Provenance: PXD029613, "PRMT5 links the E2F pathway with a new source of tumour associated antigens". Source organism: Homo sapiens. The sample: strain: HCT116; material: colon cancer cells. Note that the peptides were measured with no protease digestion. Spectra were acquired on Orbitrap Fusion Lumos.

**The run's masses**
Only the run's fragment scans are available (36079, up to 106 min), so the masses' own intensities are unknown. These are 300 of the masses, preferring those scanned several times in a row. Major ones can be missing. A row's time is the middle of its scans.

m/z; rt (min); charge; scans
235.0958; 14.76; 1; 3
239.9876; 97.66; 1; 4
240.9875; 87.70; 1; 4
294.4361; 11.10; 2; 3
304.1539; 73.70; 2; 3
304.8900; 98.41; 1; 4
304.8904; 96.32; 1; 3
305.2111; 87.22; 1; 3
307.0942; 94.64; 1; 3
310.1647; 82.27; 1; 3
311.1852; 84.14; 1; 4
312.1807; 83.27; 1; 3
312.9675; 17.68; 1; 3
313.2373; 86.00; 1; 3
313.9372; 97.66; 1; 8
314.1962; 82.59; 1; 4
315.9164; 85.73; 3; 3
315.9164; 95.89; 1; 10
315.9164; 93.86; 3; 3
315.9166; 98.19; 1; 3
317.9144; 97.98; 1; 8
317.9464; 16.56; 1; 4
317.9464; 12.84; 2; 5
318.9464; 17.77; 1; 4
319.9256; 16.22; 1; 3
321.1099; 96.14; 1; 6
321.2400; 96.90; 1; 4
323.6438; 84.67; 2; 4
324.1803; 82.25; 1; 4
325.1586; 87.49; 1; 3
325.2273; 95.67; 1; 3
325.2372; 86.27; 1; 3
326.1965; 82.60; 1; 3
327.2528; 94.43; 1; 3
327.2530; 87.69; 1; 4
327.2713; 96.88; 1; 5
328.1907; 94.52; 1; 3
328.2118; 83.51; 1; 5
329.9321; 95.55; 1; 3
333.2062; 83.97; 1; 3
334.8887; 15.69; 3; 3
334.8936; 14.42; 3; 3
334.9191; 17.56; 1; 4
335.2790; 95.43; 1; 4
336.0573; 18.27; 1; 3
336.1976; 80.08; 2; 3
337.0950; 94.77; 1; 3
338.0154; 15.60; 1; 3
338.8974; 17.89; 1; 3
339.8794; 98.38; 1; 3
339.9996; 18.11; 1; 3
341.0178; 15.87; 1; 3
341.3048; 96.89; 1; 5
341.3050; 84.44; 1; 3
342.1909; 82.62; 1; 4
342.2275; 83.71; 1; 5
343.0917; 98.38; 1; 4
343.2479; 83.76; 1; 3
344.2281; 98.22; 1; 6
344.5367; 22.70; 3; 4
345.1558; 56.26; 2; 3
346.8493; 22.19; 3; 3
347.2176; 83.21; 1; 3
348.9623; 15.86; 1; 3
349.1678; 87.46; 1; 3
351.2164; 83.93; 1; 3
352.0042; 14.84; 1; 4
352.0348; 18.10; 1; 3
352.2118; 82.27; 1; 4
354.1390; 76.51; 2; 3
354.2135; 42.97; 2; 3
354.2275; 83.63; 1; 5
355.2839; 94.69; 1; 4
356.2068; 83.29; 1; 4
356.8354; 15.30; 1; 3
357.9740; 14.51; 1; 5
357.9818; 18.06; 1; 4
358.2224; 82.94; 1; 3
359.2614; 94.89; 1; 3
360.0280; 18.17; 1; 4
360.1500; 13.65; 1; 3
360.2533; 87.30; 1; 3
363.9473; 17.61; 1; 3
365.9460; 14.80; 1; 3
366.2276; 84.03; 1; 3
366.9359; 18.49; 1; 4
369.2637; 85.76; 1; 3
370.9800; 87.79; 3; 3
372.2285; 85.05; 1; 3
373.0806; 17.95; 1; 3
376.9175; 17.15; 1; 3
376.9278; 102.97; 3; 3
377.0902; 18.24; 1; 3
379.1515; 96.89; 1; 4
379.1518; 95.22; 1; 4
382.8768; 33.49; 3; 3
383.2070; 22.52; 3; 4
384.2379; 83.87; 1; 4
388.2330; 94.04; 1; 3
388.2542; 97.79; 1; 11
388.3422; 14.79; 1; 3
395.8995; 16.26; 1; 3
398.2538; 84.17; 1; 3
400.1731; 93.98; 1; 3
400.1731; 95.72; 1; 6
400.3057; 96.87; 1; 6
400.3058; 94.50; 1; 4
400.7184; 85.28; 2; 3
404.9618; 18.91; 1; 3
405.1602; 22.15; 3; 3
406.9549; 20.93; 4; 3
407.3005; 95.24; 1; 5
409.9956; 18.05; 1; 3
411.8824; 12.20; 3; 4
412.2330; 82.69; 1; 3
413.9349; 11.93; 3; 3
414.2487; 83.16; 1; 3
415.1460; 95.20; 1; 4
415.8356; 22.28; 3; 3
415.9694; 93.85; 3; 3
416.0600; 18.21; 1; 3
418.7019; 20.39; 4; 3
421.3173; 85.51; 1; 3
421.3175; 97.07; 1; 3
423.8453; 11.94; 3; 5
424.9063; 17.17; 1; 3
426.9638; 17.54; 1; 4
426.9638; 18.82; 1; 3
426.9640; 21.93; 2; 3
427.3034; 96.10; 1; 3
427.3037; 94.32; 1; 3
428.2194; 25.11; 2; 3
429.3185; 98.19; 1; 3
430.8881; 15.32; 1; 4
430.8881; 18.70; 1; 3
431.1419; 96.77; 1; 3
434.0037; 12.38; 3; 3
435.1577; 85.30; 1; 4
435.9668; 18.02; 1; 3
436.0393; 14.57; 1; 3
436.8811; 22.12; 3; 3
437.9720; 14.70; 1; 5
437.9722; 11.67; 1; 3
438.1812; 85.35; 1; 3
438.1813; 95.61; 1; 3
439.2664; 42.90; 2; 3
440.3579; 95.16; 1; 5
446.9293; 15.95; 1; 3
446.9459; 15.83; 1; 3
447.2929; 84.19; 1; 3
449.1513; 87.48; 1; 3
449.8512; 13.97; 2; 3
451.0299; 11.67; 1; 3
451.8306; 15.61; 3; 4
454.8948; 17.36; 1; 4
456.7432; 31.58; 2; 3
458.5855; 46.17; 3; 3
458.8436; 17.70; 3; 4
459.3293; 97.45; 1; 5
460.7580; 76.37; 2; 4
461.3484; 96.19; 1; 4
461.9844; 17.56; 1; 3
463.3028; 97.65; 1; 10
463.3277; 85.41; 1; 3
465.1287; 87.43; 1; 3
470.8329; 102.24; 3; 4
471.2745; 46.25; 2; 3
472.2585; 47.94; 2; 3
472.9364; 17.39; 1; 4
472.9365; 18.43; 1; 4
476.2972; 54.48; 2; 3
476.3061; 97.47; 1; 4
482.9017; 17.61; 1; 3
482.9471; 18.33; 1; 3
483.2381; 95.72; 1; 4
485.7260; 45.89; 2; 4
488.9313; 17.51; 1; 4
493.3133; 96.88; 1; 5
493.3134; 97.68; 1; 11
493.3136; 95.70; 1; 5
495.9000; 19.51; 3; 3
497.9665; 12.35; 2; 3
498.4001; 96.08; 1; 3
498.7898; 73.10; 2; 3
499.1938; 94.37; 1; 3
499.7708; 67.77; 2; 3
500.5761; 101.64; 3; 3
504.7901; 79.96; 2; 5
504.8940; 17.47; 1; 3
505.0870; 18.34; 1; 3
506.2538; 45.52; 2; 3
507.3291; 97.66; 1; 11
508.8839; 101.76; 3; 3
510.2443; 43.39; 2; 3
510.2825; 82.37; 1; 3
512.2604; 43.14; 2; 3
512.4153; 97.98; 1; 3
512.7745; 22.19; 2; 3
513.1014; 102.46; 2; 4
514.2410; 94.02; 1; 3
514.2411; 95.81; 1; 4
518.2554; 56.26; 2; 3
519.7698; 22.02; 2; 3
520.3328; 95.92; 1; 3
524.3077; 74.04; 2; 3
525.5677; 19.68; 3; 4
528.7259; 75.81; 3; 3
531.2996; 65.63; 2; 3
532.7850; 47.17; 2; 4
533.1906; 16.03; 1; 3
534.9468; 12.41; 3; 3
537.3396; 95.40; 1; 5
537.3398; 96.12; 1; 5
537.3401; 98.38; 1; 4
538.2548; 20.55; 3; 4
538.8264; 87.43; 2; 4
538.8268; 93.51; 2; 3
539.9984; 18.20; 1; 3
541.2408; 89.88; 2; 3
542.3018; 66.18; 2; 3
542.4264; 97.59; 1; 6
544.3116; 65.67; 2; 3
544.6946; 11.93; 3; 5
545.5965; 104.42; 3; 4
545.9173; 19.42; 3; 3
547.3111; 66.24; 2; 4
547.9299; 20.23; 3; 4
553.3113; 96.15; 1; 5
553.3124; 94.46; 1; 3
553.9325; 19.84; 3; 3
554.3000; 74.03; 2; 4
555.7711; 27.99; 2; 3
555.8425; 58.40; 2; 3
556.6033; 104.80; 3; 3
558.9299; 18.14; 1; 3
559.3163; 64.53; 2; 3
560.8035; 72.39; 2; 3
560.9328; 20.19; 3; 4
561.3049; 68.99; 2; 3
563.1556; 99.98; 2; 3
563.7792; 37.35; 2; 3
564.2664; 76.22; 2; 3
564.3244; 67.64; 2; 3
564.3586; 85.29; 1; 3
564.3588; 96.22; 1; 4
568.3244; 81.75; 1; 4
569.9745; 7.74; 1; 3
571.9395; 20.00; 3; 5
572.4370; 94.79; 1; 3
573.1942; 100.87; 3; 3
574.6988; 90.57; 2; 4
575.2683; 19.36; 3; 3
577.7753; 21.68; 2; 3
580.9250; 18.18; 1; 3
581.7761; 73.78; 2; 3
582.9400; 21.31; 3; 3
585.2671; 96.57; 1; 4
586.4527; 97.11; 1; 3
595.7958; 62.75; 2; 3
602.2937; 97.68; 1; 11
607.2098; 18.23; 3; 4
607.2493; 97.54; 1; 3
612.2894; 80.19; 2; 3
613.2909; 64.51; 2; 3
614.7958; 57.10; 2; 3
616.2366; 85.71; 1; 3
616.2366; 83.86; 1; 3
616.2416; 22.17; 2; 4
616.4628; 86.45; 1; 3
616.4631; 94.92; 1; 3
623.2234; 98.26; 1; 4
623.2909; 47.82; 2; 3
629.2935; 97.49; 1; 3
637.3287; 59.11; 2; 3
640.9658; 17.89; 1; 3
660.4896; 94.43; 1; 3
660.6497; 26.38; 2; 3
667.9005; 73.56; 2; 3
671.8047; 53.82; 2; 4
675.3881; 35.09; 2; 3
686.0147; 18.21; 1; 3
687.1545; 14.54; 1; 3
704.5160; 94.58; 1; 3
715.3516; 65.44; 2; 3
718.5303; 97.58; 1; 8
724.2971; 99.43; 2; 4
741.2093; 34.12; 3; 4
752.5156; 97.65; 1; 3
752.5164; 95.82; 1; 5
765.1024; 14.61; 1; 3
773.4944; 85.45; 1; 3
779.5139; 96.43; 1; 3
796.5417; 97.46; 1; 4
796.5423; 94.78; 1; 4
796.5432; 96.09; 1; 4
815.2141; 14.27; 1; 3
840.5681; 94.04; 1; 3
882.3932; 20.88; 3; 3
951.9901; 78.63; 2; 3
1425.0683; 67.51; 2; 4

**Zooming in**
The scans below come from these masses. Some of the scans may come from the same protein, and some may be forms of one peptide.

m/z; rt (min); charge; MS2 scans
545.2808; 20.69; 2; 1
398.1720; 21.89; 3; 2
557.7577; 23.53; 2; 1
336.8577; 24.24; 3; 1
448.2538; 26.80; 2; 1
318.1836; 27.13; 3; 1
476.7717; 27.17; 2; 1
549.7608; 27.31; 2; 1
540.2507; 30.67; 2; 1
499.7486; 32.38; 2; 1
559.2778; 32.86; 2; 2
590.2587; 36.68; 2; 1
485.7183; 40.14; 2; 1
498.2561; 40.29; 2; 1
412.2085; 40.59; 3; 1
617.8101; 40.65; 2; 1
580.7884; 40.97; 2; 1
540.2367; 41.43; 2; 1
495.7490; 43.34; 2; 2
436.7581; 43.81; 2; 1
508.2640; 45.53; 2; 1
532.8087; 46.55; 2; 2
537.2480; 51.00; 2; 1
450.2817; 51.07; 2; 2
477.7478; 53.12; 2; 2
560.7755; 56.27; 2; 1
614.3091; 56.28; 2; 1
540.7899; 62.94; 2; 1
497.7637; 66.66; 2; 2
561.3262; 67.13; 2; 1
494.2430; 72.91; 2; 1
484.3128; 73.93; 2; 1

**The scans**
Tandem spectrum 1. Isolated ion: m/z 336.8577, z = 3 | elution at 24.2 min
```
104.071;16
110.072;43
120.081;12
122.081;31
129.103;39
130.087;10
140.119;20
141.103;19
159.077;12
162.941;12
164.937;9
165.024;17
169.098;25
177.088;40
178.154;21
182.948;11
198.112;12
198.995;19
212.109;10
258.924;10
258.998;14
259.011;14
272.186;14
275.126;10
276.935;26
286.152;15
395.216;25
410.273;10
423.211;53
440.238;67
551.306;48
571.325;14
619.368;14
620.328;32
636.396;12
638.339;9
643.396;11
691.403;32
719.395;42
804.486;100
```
Top hit: REHKPALSA
Estimated confidence: near certain, 99%
Also possible: none
From: Basic leucine zipper transcriptional factor ATF-like 2 (BATF2, Q8N1L9)
Fragment matches: {"b3+": 423.211, "b4+": 551.306, "Imm-H": 110.072, "b6+": 719.395, "y2+": 177.088, "a6+": 691.403, "a3+": 395.216, "b2+": 286.152, "y2-H2O+": 159.077, "b3++": 212.109}

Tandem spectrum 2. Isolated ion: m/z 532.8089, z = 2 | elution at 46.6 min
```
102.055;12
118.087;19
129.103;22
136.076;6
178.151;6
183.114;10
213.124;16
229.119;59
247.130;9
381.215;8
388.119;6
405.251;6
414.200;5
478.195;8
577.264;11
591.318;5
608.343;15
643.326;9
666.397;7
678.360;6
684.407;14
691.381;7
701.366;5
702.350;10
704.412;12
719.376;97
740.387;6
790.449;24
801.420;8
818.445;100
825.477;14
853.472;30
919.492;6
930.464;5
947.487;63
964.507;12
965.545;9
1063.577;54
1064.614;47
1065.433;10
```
Top hit: unassigned
Some peaks fit a peptide that may have been co-isolated: KIYEGQVEV (2+), giving y1+ 118.087, y2+ 247.130, b3+ 405.251, b5+ 591.318, b6+ 719.376, b7+ 818.445, b8+ 947.487

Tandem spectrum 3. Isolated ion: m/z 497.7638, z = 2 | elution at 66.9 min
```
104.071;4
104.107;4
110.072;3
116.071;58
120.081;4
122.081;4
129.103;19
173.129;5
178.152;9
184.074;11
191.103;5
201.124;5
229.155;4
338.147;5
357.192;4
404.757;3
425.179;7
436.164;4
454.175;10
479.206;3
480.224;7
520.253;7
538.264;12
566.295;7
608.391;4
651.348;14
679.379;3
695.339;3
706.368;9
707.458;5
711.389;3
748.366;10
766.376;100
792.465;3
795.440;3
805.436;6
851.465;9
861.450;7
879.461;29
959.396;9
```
Top hit: AEHSLLDLP
Estimated confidence: near certain, 99%
Also possible: none
From: Ceramide-1-phosphate transfer protein (CPTP, Q5TA50)
Fragment matches: {"b7+": 766.376, "y1+": 116.071, "b8+": 879.461, "b6+": 651.348, "b5+": 538.264, "b7-H2O+": 748.366, "a8+": 851.465, "b4+": 425.179, "b5-H2O+": 520.253, "b8-H2O+": 861.450, "internal SL-CO": 173.129, "b3+": 338.147, "internal SL": 201.124, "y2+": 229.155, "Imm-H": 110.072}

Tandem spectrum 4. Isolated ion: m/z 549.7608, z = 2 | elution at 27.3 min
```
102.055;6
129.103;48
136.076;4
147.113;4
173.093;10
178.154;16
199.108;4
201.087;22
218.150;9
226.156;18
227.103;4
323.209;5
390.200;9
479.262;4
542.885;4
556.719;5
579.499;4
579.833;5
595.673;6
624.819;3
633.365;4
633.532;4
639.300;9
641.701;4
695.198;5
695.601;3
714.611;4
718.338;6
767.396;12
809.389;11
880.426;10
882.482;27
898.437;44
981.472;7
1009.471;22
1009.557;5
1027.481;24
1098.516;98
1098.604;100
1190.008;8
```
Top hit: AEMKEKYEA
Estimated confidence: near certain, 99%
Also possible: none
From: c-Myc-binding protein (MYCBP, Q99417)
Fragment matches: {"p+": 1098.516, "y7+": 898.437, "y8+": 1027.481, "b8+": 1009.471, "b2+": 201.087, "y6+": 767.396, "b7+": 880.426, "a2+": 173.093, "y5+": 639.300, "a8+": 981.472, "Imm-E": 102.055, "Imm-Y": 136.076}

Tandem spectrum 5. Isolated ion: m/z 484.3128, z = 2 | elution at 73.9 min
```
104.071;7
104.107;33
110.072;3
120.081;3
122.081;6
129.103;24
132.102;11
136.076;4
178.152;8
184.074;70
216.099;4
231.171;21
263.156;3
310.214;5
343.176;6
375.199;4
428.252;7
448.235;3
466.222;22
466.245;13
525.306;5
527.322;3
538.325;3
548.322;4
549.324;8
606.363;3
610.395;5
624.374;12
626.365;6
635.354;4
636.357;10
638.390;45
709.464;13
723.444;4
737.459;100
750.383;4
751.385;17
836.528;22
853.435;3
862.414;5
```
Top hit: DLKAPVIVI
Estimated confidence: toss-up, 50%
Also possible: KADIPLVVL [toss-up, 40%]
Another sequence also explains some of the peaks.
Fragment matches, assuming the first: {"b7+": 737.459, "b8+": 836.528, "y2+": 231.171, "a7+": 709.464, "b6+": 624.374, "y1+": 132.102, "b4+": 428.252, "internal PVI": 310.214, "b5+": 525.306, "b6-H2O+": 606.363, "b5++": 263.156}

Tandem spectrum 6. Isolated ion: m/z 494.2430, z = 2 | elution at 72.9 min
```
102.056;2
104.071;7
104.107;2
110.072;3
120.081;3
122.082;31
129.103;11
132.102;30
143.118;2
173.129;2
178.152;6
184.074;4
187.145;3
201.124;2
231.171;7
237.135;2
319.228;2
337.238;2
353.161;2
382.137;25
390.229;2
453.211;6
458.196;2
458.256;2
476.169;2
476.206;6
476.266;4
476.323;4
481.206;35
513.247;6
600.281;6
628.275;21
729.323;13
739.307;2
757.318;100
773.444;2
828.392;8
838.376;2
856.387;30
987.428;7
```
Top hit: DEHVFEVI
Estimated confidence: near certain, 99%
Also possible: none
From: Epoxide hydrolase 1 (EPHX1, P07099)
Fragment matches: {"b6+": 757.318, "b4+": 481.206, "y1+": 132.102, "b7+": 856.387, "b3+": 382.137, "b5+": 628.275, "a6+": 729.323, "a7+": 828.392, "y2+": 231.171, "a5+": 600.281, "a4+": 453.211, "internal EHVF": 513.247, "Imm-F": 120.081, "Imm-H": 110.072, "b6-H2O+": 739.307, "b7-H2O+": 838.376, "Imm-E": 102.056, "internal HV": 237.135}

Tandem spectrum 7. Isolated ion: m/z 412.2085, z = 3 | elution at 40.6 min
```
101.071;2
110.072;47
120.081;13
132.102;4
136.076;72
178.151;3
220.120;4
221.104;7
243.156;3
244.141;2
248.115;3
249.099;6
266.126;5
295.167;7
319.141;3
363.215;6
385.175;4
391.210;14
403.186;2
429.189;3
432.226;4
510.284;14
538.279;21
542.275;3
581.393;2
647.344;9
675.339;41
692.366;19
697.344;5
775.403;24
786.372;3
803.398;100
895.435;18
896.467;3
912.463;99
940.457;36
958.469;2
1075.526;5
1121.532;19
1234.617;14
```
Top hit: RSFFHQHYL
Estimated confidence: near certain, 99%
Also possible: none
From: Large proline-rich protein BAG6 (BAG6, P46379)
Fragment matches: {"b6+": 803.398, "a7+": 912.463, "Imm-Y": 136.076, "Imm-H": 110.072, "b5+": 675.339, "b7+": 940.457, "a6+": 775.403, "b4+": 538.279, "p+": 1234.617, "b3+": 391.210, "a4+": 510.284, "Imm-F": 120.081, "a5+": 647.344, "y2+": 295.167, "a3+": 363.215, "internal HQ": 266.126, "y5+": 697.344, "y3+": 432.226, "y1+": 132.102, "y4-H2O+": 542.275, "b6-NH3+": 786.372, "internal QHY": 429.189, "internal HQH": 403.186, "Imm-Q": 101.071, "b2+": 244.141}

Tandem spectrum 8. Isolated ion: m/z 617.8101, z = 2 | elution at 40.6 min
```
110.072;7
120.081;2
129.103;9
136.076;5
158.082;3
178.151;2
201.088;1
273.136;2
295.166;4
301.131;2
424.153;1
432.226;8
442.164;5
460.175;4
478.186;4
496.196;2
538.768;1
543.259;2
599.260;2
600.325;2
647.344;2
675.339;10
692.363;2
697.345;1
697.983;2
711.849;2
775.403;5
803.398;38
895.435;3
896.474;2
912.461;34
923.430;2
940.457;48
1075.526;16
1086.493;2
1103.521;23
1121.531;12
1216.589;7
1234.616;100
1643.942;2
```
The same neutral mass as scan 7, at another charge and at about the same time. Recurring here: scan 7's b5+, b6+, b7+, y2+, y3+ and y5+.
Top hit: RSFFHQHYL
Estimated confidence: near certain, 99%
Also possible: none
From: Large proline-rich protein BAG6 (BAG6, P46379)
Fragment matches: {"p+": 1234.616, "b7+": 940.457, "b6+": 803.398, "a7+": 912.461, "b8+": 1103.521, "a8+": 1075.526, "b5+": 675.339, "y3+": 432.226, "Imm-H": 110.072, "a6+": 775.403, "Imm-Y": 136.076, "y2+": 295.166, "a5+": 647.344, "Imm-F": 120.081, "b7-NH3+": 923.430, "b8-NH3+": 1086.493, "y4-NH3+": 543.259, "y5+": 697.345}

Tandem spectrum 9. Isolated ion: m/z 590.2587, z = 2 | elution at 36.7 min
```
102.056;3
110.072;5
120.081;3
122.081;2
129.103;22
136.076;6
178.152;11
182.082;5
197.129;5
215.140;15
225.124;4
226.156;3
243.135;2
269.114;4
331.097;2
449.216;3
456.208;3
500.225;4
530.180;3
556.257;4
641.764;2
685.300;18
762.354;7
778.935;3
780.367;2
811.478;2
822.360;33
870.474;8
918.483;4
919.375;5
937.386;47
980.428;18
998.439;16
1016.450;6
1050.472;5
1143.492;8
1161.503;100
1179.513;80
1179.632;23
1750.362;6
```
Top hit: ELDHERMSY
Estimated confidence: near certain, 99%
Also possible: none
From: Mitogen-activated protein kinase 8 (MAPK8, P45983) (or a close relative)
Fragment matches: {"p+": 1179.513, "y7+": 937.386, "y6+": 822.360, "b8-H2O+": 980.428, "y5+": 685.300, "b8+": 998.439, "a2+": 215.140, "b6-H2O+": 762.354, "Imm-Y": 136.076, "y1+": 182.082, "Imm-H": 110.072, "y8+": 1050.472, "y7-H2O+": 919.375, "y4+": 556.257, "b2-H2O+": 225.124, "y2+": 269.114, "a1+": 102.056, "b7++": 456.208, "b6+": 780.367, "b2+": 243.135}

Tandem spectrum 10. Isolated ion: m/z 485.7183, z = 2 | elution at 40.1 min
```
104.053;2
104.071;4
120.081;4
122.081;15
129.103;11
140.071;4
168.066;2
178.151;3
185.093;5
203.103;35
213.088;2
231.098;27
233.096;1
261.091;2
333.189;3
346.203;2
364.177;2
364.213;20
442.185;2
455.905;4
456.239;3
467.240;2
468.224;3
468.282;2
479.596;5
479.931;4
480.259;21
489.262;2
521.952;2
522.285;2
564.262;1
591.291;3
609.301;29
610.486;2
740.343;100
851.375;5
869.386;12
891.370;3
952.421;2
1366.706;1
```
Top hit: TEMEFRSA
Estimated confidence: near certain, 99%
Also possible: none
From: Chromosome-associated kinesin KIF4A (KIF4A, O95239)
Fragment matches: {"y6+": 740.343, "a2+": 203.103, "y5+": 609.301, "b2+": 231.098, "y4+": 480.259, "y7+": 869.386, "y7-H2O+": 851.375, "Imm-F": 120.081, "y5-H2O+": 591.291, "y3+": 333.189, "Imm-M": 104.053, "internal EM": 261.091, "b2-H2O+": 213.088, "internal EM-CO": 233.096, "internal MEFR": 564.262}

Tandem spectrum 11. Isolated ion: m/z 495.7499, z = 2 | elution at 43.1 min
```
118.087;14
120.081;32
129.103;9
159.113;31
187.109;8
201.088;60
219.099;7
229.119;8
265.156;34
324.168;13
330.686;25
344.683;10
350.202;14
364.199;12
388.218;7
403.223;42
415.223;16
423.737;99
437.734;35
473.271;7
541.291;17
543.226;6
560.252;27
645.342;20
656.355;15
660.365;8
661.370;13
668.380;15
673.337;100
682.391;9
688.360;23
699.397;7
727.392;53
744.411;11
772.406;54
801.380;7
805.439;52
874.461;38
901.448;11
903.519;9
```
Top hit: KEGMNIVEA
Estimated confidence: near certain, 99%
Also possible: none
From: Peptidyl-prolyl cis-trans isomerase A (PPIA, P62937)
Fragment matches: {"b6+": 673.337, "y2-H2O+": 201.088, "b7+": 772.406, "b5+": 560.252, "a6+": 645.342, "b8+": 901.448, "a7+": 744.411, "y2+": 219.099, "b5-NH3+": 543.226}
Probably mixed in: SVHKGFAFV (2+), giving y1+ 118.087, b2+ 187.109, y2+ 265.156, b3+ 324.168, b6+ 656.355, y6+ 668.380, b7+ 727.392, y7+ 805.439, b8+ 874.461

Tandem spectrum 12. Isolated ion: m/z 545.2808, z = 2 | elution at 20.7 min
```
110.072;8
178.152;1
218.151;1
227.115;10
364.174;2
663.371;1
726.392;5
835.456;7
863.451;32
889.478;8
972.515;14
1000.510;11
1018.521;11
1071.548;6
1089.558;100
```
Top hit: AEQRLQHHA
Estimated confidence: near certain, 99%
Also possible: none
From: Triple functional domain protein (TRIO, O75962)
Fragment matches: {"p+": 1089.558, "b7+": 863.451, "a8+": 972.515, "y8+": 1018.521, "b8+": 1000.510, "y2+": 227.115, "y7+": 889.478, "Imm-H": 110.072, "a7+": 835.456, "b6+": 726.392, "y3+": 364.174}

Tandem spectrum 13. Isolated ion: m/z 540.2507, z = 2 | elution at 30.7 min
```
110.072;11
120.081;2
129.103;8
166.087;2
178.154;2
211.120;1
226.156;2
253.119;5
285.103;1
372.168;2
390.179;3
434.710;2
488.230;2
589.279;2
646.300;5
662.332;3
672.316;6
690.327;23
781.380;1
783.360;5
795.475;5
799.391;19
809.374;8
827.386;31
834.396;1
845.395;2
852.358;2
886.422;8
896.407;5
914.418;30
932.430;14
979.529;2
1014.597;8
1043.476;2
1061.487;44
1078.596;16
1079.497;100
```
Top hit: ARMETTHSF
Estimated confidence: near certain, 99%
Also possible: none
From: Lipoma-preferred partner (LPP, Q93052)
Fragment matches: {"p+": 1079.497, "b7+": 827.386, "b8+": 914.418, "b6+": 690.327, "a7+": 799.391, "Imm-H": 110.072, "b7-H2O+": 809.374, "a8+": 886.422, "b6-H2O+": 672.316, "y2+": 253.119, "b8-H2O+": 896.407, "y3+": 390.179, "a6+": 662.332, "b5+": 589.279, "y7+": 852.358, "y3-H2O+": 372.168, "b4+": 488.230, "y1+": 166.087, "Imm-F": 120.081, "b2-NH3+": 211.120}

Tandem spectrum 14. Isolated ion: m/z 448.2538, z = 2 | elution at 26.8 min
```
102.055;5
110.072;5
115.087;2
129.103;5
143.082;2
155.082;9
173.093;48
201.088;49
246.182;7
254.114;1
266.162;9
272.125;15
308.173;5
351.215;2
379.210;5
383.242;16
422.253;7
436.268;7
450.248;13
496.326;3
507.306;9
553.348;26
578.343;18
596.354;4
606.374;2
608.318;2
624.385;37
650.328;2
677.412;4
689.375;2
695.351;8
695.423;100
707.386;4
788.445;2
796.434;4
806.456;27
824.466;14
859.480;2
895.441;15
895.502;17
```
Top hit: AEAAGLHKV
Estimated confidence: near certain, 99%
Also possible: none
From: DNA topoisomerase 2-beta (TOP2B, Q02880)
Fragment matches: {"y7+": 695.423, "b2+": 201.088, "a2+": 173.093, "y6+": 624.385, "y8-H2O+": 806.456, "y5+": 553.348, "p+": 895.502, "y3+": 383.242, "b3+": 272.125, "y8+": 824.466, "internal HK": 266.162, "y2+": 246.182, "internal GLHK": 436.268, "internal AGLH": 379.210, "internal GLH": 308.173, "Imm-E": 102.055, "Imm-H": 110.072, "y4+": 496.326, "internal AA": 143.082, "b7+": 650.328, "internal AA-CO": 115.087, "b3-H2O+": 254.114}

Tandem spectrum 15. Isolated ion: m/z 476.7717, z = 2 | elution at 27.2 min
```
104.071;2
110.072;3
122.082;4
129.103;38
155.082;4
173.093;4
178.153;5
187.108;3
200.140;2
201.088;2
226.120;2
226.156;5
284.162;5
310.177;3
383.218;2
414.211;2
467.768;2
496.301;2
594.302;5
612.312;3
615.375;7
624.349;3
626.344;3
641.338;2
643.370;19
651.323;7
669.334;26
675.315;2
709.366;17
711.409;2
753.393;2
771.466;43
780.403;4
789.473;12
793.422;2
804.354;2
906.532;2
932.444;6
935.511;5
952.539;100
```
Top hit: KRGPGFKY
Estimated confidence: very likely, 85%
Also possible: something else [long shot, 15%]
From: Lysine-specific demethylase 2B (KDM2B, Q8NHM5)
Fragment matches: {"p+": 952.539, "b7+": 771.466, "b6+": 643.370, "a6+": 615.375, "y6-NH3+": 651.323, "y5-NH3+": 594.302, "b6-NH3+": 626.344, "y2+": 310.177, "b5+": 496.301, "p-H2O++": 467.768}

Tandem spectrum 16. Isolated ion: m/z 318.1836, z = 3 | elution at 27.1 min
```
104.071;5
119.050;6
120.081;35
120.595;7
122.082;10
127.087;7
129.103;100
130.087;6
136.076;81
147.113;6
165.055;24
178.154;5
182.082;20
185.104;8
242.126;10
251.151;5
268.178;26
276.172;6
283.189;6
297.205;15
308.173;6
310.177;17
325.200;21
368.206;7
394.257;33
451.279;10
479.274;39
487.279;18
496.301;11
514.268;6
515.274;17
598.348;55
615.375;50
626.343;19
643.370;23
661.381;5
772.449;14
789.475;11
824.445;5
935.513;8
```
Same neutral mass as scan 15, at another charge and at about the same time. Recurring here: scan 15's b5+, b6+ and y2+.
Top hit: KRGPGFKY
Estimated confidence: near certain, 99%
Also possible: none
From: Lysine-specific demethylase 2B (KDM2B, Q8NHM5)
Fragment matches: {"Imm-Y": 136.076, "a6+": 615.375, "b5-NH3+": 479.274, "Imm-F": 120.081, "b2-NH3+": 268.178, "b6+": 643.370, "b3-NH3+": 325.200, "y1+": 182.082, "b6-NH3+": 626.343, "y2+": 310.177, "b5+": 496.301, "internal RGPG": 368.206, "y4+": 514.268, "y7+": 824.445}

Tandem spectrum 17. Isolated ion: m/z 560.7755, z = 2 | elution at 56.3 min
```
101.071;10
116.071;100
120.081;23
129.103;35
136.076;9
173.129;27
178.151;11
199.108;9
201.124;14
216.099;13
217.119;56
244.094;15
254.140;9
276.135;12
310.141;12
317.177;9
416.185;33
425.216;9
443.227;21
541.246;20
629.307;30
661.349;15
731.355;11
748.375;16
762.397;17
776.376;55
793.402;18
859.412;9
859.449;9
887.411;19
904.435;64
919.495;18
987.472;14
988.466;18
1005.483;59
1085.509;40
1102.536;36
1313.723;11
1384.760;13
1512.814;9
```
Top hit: NEKAWFQTP
Estimated confidence: near certain, 99%
Also possible: none
From: Testis-specific chromodomain protein Y 1 (CDY1, Q9Y6F8) (or a close relative)
Fragment matches: {"y1+": 116.071, "b7+": 904.435, "b8+": 1005.483, "y2+": 217.119, "b6+": 776.376, "b5+": 629.307, "Imm-F": 120.081, "b4+": 443.227, "b7-NH3+": 887.411, "b2+": 244.094, "b8-H2O+": 987.472, "a2+": 216.099, "internal FQ": 276.135, "y6-H2O+": 731.355, "Imm-Q": 101.071, "y7-H2O+": 859.449, "b4-H2O+": 425.216, "y2-H2O+": 199.108}

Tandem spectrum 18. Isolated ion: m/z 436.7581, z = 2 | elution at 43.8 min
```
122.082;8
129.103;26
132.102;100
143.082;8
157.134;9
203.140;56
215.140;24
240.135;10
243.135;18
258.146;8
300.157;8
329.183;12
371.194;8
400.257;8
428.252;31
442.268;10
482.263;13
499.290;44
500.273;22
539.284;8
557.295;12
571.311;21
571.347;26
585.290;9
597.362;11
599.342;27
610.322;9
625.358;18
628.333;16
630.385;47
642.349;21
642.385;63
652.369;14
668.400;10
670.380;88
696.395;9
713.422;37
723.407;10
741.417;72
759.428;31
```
Top hit: LEKEVAAL
Estimated confidence: near certain, 98%
Also possible: none
From: X-ray repair cross-complementing protein 6 (XRCC6, P12956)
Fragment matches: {"y1+": 132.102, "b6+": 670.380, "b7+": 741.417, "a6+": 642.385, "y2+": 203.140, "y6+": 630.385, "a7+": 713.422, "internal KEVA": 428.252, "y7+": 759.428, "b5+": 599.342, "a5+": 571.347, "a2+": 215.140, "b4+": 500.273, "b2+": 243.135, "b6-H2O+": 652.369, "b4-H2O+": 482.263, "b7-H2O+": 723.407, "internal EK-H2O": 240.135, "internal EK": 258.146, "internal EVAA": 371.194, "internal EVA": 300.157, "internal AA": 143.082}

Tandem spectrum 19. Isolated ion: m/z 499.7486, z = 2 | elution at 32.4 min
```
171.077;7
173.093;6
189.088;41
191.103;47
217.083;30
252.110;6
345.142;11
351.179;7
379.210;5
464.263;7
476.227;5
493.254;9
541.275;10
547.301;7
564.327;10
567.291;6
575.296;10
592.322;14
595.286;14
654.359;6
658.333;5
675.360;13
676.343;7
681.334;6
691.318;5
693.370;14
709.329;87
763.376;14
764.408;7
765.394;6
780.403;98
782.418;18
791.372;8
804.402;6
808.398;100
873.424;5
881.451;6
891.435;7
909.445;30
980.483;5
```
Top hit: SEQLHNVTA
Estimated confidence: near certain, 99%
Also possible: none
From: Deubiquitinating protein VCPIP1 (VCPIP1, Q96JH7)
Fragment matches: {"b7+": 808.398, "a7+": 780.403, "b6+": 709.329, "y2+": 191.103, "a2+": 189.088, "b8+": 909.445, "b2+": 217.083, "y7+": 782.418, "b5+": 595.286, "b3+": 345.142, "y5+": 541.275, "internal QLHN": 493.254, "b7-NH3+": 791.372, "b8-H2O+": 891.435, "y7-H2O+": 764.408, "internal HNV": 351.179, "internal LHNV": 464.263, "y6+": 654.359, "y7-NH3+": 765.394, "a6+": 681.334, "a8+": 881.451, "y2-H2O+": 173.093, "internal HN": 252.110, "a5+": 567.291, "internal QLH": 379.210, "b6-H2O+": 691.318}

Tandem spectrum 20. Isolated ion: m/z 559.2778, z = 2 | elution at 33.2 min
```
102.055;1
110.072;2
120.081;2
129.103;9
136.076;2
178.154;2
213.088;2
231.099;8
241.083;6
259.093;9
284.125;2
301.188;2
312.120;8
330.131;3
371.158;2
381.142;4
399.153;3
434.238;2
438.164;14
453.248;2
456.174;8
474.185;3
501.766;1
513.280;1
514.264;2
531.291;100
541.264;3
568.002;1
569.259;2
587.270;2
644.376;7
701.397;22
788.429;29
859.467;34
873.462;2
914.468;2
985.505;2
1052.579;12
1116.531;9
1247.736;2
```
Top hit: EEASGIPSRTA
Estimated confidence: near certain, 99%
Also possible: none
From: Suppressor of SWI4 1 homolog (PPAN, Q9NQ55)
Fragment matches: {"y5+": 531.291, "y9+": 859.467, "y8+": 788.429, "y7+": 701.397, "b2+": 259.093, "a2+": 231.099, "b5-H2O+": 456.174, "b3-H2O+": 312.120, "y6+": 644.376, "b2-H2O+": 241.083, "b3+": 330.131, "b5+": 474.185, "b4-H2O+": 399.153, "b6-H2O+": 569.259, "y5-NH3+": 514.264, "b6+": 587.270, "y4+": 434.238, "a1+": 102.055, "y5-H2O+": 513.280}

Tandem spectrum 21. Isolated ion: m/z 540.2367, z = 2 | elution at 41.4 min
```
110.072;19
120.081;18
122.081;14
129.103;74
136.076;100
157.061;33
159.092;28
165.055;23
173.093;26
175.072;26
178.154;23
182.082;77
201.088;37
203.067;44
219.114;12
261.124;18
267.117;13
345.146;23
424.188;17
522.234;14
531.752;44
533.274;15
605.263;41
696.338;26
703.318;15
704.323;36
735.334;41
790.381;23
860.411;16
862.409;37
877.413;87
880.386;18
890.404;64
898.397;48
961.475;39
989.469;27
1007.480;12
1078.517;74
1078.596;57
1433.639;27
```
Top hit: SDSGKPYYY
Estimated confidence: near certain, 99%
Also possible: none
From: Pre-mRNA-processing factor 40 homolog A (PRPF40A, O75400)
Fragment matches: {"Imm-Y": 136.076, "y7+": 877.413, "y1+": 182.082, "b8+": 898.397, "b2+": 203.067, "b7+": 735.334, "y4+": 605.263, "a2+": 175.072, "y2+": 345.146, "y6+": 790.381, "b8-H2O+": 880.386, "internal PYY": 424.188}

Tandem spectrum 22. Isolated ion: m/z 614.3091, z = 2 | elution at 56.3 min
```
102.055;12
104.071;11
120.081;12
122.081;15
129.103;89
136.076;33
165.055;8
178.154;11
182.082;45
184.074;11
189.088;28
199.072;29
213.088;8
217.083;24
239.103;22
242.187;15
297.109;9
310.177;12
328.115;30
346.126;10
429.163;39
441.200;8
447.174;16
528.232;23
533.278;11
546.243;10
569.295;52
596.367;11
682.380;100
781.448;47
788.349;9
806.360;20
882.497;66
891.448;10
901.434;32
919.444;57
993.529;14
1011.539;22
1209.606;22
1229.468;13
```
Top hit: DTETVLKTTGY
Estimated confidence: near certain, 99%
Also possible: none
From: ADP-ribosylation factor GTPase-activating protein 3 (ARFGAP3, Q9NP61)
Fragment matches: {"y6+": 682.380, "y8+": 882.497, "y5+": 569.295, "y7+": 781.448, "y1+": 182.082, "b4-H2O+": 429.163, "Imm-Y": 136.076, "b3-H2O+": 328.115, "b2-H2O+": 199.072, "a2+": 189.088, "b2+": 217.083, "b5-H2O+": 528.232, "y2+": 239.103, "y9+": 1011.539, "b4+": 447.174, "internal LK": 242.187, "y9-H2O+": 993.529, "Imm-E": 102.055, "b3+": 346.126, "b5+": 546.243, "y4+": 441.200}

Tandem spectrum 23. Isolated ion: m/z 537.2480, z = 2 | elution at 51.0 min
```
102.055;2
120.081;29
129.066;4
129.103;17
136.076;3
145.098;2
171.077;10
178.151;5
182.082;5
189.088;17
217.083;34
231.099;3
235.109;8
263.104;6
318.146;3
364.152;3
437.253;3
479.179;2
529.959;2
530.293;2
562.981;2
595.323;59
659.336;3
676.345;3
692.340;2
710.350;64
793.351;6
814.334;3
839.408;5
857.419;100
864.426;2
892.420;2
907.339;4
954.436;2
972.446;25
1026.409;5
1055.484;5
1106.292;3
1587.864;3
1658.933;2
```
Top hit: TDFDGTRVY
Estimated confidence: near certain, 99%
Also possible: none
From: Serine/threonine-protein kinase pim-3 (PIM3, Q86V86) (or a close relative)
Fragment matches: {"y7+": 857.419, "y6+": 710.350, "y5+": 595.323, "b2+": 217.083, "Imm-F": 120.081, "y8+": 972.446, "a2+": 189.088, "internal DF-CO": 235.109, "b7+": 793.351, "internal DF": 263.104, "y1+": 182.082, "y7-H2O+": 839.408, "Imm-Y": 136.076, "b3+": 364.152, "y3+": 437.253, "y6-H2O+": 692.340, "y8-H2O+": 954.436, "b8+": 892.420, "a8+": 864.426, "b4+": 479.179}

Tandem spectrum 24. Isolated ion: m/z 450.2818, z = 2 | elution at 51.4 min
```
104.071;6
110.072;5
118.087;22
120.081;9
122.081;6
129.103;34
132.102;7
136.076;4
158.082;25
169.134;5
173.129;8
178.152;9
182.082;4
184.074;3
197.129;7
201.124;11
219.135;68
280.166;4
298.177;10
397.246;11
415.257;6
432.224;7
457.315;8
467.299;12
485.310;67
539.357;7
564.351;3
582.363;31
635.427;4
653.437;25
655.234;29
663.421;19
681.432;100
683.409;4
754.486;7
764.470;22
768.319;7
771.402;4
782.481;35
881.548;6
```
Top hit: KLGSVPVTV
Estimated confidence: near certain, 99%
Also possible: none
From: TRPM8 channel-associated factor 1 (TCAF1, Q9Y4C2)
Fragment matches: {"b7+": 681.432, "y2+": 219.135, "b5+": 485.310, "b8+": 782.481, "b6+": 582.363, "a7+": 653.437, "y1+": 118.087, "b8-H2O+": 764.470, "b7-H2O+": 663.421, "b5-H2O+": 467.299, "y4-H2O+": 397.246, "y2-H2O+": 201.124, "internal PVT": 298.177, "a5+": 457.315, "internal VP": 197.129, "a8+": 754.486, "y4+": 415.257, "internal VP-CO": 169.134, "internal PVT-H2O": 280.166, "b6-H2O+": 564.351}

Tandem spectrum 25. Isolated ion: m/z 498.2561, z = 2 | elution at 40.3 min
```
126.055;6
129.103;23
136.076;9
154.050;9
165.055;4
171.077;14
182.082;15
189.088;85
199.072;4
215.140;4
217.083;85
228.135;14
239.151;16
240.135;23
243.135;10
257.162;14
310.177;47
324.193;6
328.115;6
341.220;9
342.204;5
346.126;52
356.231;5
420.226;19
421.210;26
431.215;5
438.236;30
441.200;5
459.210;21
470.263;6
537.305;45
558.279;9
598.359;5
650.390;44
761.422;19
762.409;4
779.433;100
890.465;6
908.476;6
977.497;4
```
Top hit: SEELVQKY
Estimated confidence: near certain, 99%
Also possible: none
From: Reticulon-4 (RTN4, Q9NQC3)
Fragment matches: {"y6+": 779.433, "a2+": 189.088, "b2+": 217.083, "b3+": 346.126, "y2+": 310.177, "y4+": 537.305, "y5+": 650.390, "y3+": 438.236, "y3-NH3+": 421.210, "b4+": 459.210, "y6-H2O+": 761.422, "y3-H2O+": 420.226, "y1+": 182.082, "internal QK": 257.162, "internal VQ": 228.135, "internal EL": 243.135, "internal LVQ": 341.220, "b5+": 558.279, "Imm-Y": 136.076, "internal ELVQ": 470.263, "b3-H2O+": 328.115, "y7+": 908.476, "internal ELV-H2O": 324.193, "y7-H2O+": 890.465, "internal ELV": 342.204, "internal VQK": 356.231, "b4-H2O+": 441.200, "a4+": 431.215, "y6-NH3+": 762.409, "internal EL-CO": 215.140, "b2-H2O+": 199.072}

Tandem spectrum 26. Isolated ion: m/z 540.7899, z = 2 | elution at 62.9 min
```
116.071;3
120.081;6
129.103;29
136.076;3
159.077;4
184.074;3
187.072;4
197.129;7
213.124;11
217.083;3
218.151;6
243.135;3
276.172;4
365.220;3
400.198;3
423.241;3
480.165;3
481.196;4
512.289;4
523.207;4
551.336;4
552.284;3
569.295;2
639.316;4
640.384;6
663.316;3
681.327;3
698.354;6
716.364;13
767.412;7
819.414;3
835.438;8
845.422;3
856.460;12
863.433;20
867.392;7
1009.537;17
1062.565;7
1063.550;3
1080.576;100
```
Top hit: [Gln->pyro-Glu]-QLSEKFFKA
Estimated confidence: near certain, 99%
Also possible: none
From: DNA topoisomerase 2-beta (TOP2B, Q02880)
Fragment matches: {"p+": 1080.576, "b7+": 863.433, "b6+": 716.364, "y7+": 856.460, "a7+": 835.438, "a2+": 197.129, "b6-H2O+": 698.354, "y5+": 640.384, "y2+": 218.151, "Imm-F": 120.081, "internal KFFK": 551.336, "y4+": 512.289, "internal EKFF": 552.284, "internal KFF": 423.241, "y3+": 365.220, "b7-H2O+": 845.422, "b5+": 569.295}

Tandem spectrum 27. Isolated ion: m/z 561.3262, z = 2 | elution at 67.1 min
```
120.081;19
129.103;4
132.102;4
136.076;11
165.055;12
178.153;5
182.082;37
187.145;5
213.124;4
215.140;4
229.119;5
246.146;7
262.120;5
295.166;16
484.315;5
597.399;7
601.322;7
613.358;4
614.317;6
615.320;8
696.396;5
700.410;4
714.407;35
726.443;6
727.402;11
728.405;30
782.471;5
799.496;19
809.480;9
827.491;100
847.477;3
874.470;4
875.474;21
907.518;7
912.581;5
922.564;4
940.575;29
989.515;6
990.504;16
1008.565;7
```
Top hit: LTEKELLLY
Estimated confidence: near certain, 99%
Also possible: none
From: Alpha-1-syntrophin (SNTA1, Q13424)
Fragment matches: {"b7+": 827.491, "y1+": 182.082, "b6+": 714.407, "b8+": 940.575, "a7+": 799.496, "y2+": 295.166, "Imm-Y": 136.076, "b7-H2O+": 809.480, "y7+": 907.518, "b5+": 601.322, "y8+": 1008.565, "internal KELL": 484.315, "a8+": 912.581, "a2+": 187.145, "b6-H2O+": 696.396, "b8-H2O+": 922.564, "b2+": 215.140}

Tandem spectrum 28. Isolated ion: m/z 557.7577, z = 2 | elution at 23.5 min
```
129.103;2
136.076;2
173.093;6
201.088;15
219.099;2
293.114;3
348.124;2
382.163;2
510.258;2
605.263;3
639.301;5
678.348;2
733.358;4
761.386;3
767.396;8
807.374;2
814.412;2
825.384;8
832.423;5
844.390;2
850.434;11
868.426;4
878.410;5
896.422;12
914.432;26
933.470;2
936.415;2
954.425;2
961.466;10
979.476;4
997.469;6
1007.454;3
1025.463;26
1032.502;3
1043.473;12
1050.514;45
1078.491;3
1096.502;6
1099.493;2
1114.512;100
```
Relative to scan 4, this peptide measures about 15.99 Da heavier. Recurring here: that scan's b2+, y5+ and y6+. Moved by the same mass: that scan's b7+ to 896.422, b8+ to 1025.463, y7+ to 914.432, y8+ to 1043.473.
Top hit: AEM[Oxidation]KEKYEA
Estimated confidence: near certain, 99%
Also possible: none
From: c-Myc-binding protein (MYCBP, Q99417)
Fragment matches: {"p+": 1114.512, "b8+": 1025.463, "y7+": 914.432, "b2+": 201.088, "b7+": 896.422, "y8+": 1043.473, "y7-CH4SO+": 850.434, "b8-CH4SO+": 961.466, "y6+": 767.396, "a8+": 997.469, "a2+": 173.093, "b7-CH4SO+": 832.423, "b7-H2O+": 878.410, "y5+": 639.301, "y8-CH4SO+": 979.476, "b6+": 733.358, "a7+": 868.426, "b8-H2O+": 1007.454, "b5+": 605.263, "Imm-Y": 136.076, "y4+": 510.258, "b3+": 348.124, "y3+": 382.163, "y2+": 219.099}

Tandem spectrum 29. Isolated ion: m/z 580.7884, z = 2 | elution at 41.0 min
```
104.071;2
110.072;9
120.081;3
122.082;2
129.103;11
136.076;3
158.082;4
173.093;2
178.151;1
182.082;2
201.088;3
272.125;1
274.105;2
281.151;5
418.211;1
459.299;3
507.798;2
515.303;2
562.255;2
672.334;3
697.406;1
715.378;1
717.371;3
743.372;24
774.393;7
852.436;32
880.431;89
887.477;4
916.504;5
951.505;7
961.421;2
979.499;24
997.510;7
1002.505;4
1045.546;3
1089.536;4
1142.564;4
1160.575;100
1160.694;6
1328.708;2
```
Top hit: DETRGIAHVY
Estimated confidence: near certain, 99%
Also possible: none
From: Tudor domain-containing protein 7 (TDRD7, Q8NHU6)
Fragment matches: {"p+": 1160.575, "b8+": 880.431, "a8+": 852.436, "b9+": 979.499, "b7+": 743.372, "Imm-H": 110.072, "a9+": 951.505, "y2+": 281.151, "y8+": 916.504, "Imm-Y": 136.076, "b6+": 672.334, "y9+": 1045.546, "y1+": 182.082, "a7+": 715.378, "y3+": 418.211}

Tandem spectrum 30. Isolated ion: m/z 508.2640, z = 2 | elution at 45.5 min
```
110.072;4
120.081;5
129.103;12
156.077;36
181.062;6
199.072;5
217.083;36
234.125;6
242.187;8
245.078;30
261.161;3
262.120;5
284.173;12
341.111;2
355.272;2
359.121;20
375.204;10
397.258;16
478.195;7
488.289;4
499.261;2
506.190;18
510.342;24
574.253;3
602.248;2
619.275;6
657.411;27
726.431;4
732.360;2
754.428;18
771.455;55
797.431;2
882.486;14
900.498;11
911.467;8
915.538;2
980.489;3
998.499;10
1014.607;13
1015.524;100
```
Top hit: DENFILKH
Estimated confidence: near certain, 99%
Also possible: none
From: Peptidyl-prolyl cis-trans isomerase A (PPIA, P62937) (or a close relative)
Fragment matches: {"p+": 1015.524, "y6+": 771.455, "y1+": 156.077, "a2+": 217.083, "b2+": 245.078, "y5+": 657.411, "y4+": 510.342, "b3+": 359.121, "b4+": 506.190, "y6-NH3+": 754.428, "y3+": 397.258, "y7-H2O+": 882.486, "y2+": 284.173, "y7+": 900.498, "internal NFI": 375.204, "internal LK": 242.187, "a4+": 478.195, "b5+": 619.275, "internal NF-CO": 234.125, "Imm-F": 120.081, "internal NF": 262.120, "Imm-H": 110.072, "internal NFIL": 488.289, "internal FI": 261.161, "internal ILK": 355.272, "b3-H2O+": 341.111, "p-H2O++": 499.261, "b5-NH3+": 602.248, "b6+": 732.360}

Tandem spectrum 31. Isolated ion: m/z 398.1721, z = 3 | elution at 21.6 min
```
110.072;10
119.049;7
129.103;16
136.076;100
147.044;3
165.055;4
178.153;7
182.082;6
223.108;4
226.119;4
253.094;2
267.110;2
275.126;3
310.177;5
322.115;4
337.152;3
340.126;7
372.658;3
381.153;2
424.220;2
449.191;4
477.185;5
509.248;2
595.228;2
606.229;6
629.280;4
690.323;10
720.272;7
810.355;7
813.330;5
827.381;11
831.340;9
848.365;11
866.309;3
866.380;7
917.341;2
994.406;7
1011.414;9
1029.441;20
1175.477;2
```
Top hit: YSDHHENKY
Estimated confidence: near certain, 99%
Also possible: none
From: Mitogen-activated protein kinase 6 (MAPK6, Q16659)
Fragment matches: {"Imm-Y": 136.076, "y8+": 1029.441, "y6+": 827.381, "y5+": 690.323, "Imm-H": 110.072, "b8-NH3+": 994.406, "y6-NH3+": 810.355, "internal SDH": 340.126, "y1+": 182.082, "internal SDHH": 477.185, "y2+": 310.177, "internal SDH-H2O": 322.115, "a2+": 223.108, "internal HH": 275.126, "y5-NH3++": 337.152, "b7-NH3+": 866.309, "y3+": 424.220, "internal HENK": 509.248, "internal HE": 267.110, "internal DH": 253.094, "internal HEN": 381.153}

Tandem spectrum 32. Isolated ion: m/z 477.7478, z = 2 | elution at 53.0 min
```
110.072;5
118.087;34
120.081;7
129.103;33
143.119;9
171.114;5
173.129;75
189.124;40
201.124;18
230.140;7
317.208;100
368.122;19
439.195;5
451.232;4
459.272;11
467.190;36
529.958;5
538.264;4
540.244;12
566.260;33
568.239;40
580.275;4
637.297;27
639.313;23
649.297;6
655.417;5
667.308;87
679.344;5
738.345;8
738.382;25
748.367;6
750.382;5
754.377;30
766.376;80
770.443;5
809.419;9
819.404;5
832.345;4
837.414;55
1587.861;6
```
Top hit: SLDDHVVAV
Estimated confidence: near certain, 99%
Also possible: none
From: WD repeat-containing protein 27 (WDR27, A2RRH5)
Fragment matches: {"b6+": 667.308, "b7+": 766.376, "a2+": 173.129, "b8+": 837.414, "y2+": 189.124, "b5+": 568.239, "internal DDHV": 467.190, "y1+": 118.087, "y7+": 754.377, "a7+": 738.382, "a6+": 639.313, "internal DDH": 368.122, "b2+": 201.124, "a5+": 540.244, "a8+": 809.419, "b7-H2O+": 748.367, "b6-H2O+": 649.297, "y2-H2O+": 171.114, "Imm-H": 110.072, "b8-H2O+": 819.404, "internal DHVV": 451.232}

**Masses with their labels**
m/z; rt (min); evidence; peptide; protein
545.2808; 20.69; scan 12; AEQRLQHHA; TRIO
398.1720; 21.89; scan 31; YSDHHENKY; MAPK6
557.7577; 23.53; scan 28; AEM[Oxidation]KEKYEA; MYCBP
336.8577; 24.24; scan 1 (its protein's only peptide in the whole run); REHKPALSA; BATF2 (rests on one peptide)
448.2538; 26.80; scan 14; AEAAGLHKV; TOP2B
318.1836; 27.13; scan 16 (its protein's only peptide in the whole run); KRGPGFKY; KDM2B (rests on one peptide)
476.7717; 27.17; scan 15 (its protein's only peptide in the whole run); KRGPGFKY; KDM2B (rests on one peptide)
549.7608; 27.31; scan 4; AEMKEKYEA; MYCBP
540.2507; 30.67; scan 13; ARMETTHSF; LPP
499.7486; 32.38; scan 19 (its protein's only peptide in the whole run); SEQLHNVTA; VCPIP1 (rests on one peptide)
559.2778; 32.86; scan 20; EEASGIPSRTA; PPAN
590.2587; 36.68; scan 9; ELDHERMSY; MAPK8 (or a close relative)
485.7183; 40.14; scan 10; TEMEFRSA; KIF4A
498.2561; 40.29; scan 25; SEELVQKY; RTN4
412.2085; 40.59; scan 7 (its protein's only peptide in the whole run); RSFFHQHYL; BAG6 (rests on one peptide)
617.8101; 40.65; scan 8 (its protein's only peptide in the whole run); RSFFHQHYL; BAG6 (rests on one peptide)
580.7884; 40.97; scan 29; DETRGIAHVY; TDRD7
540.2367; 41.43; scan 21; SDSGKPYYY; PRPF40A
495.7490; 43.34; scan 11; KEGMNIVEA; PPIA
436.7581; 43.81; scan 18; LEKEVAAL; XRCC6
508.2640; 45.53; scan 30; DENFILKH; PPIA (or a close relative)
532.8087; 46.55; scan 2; not assigned; -
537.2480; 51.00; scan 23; TDFDGTRVY; PIM3 (or a close relative)
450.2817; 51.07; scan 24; KLGSVPVTV; TCAF1
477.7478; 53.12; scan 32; SLDDHVVAV; WDR27
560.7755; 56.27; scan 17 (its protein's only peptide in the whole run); NEKAWFQTP; CDY1 (or a close relative) (rests on one peptide)
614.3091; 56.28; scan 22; DTETVLKTTGY; ARFGAP3
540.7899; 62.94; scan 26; [Gln->pyro-Glu]-QLSEKFFKA; TOP2B
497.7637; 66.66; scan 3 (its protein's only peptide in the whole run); AEHSLLDLP; CPTP (rests on one peptide)
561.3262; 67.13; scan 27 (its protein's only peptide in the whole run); LTEKELLLY; SNTA1 (rests on one peptide)
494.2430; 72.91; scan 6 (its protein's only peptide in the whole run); DEHVFEVI; EPHX1 (rests on one peptide)
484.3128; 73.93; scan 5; DLKAPVIVI (only a guess); -

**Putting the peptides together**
- Scans 11 and 30: 2 peptides of Peptidyl-prolyl cis-trans isomerase A (PPIA, P62937). These scans cover residues 85-92 and 133-141 of its 165 residues. 1 of the peptides could also come from a close relative.
- Scans 14 and 26: 2 peptides of DNA topoisomerase 2-beta (TOP2B, Q02880). These scans cover residues 414-422 and 1001-1009 of its 1626 residues.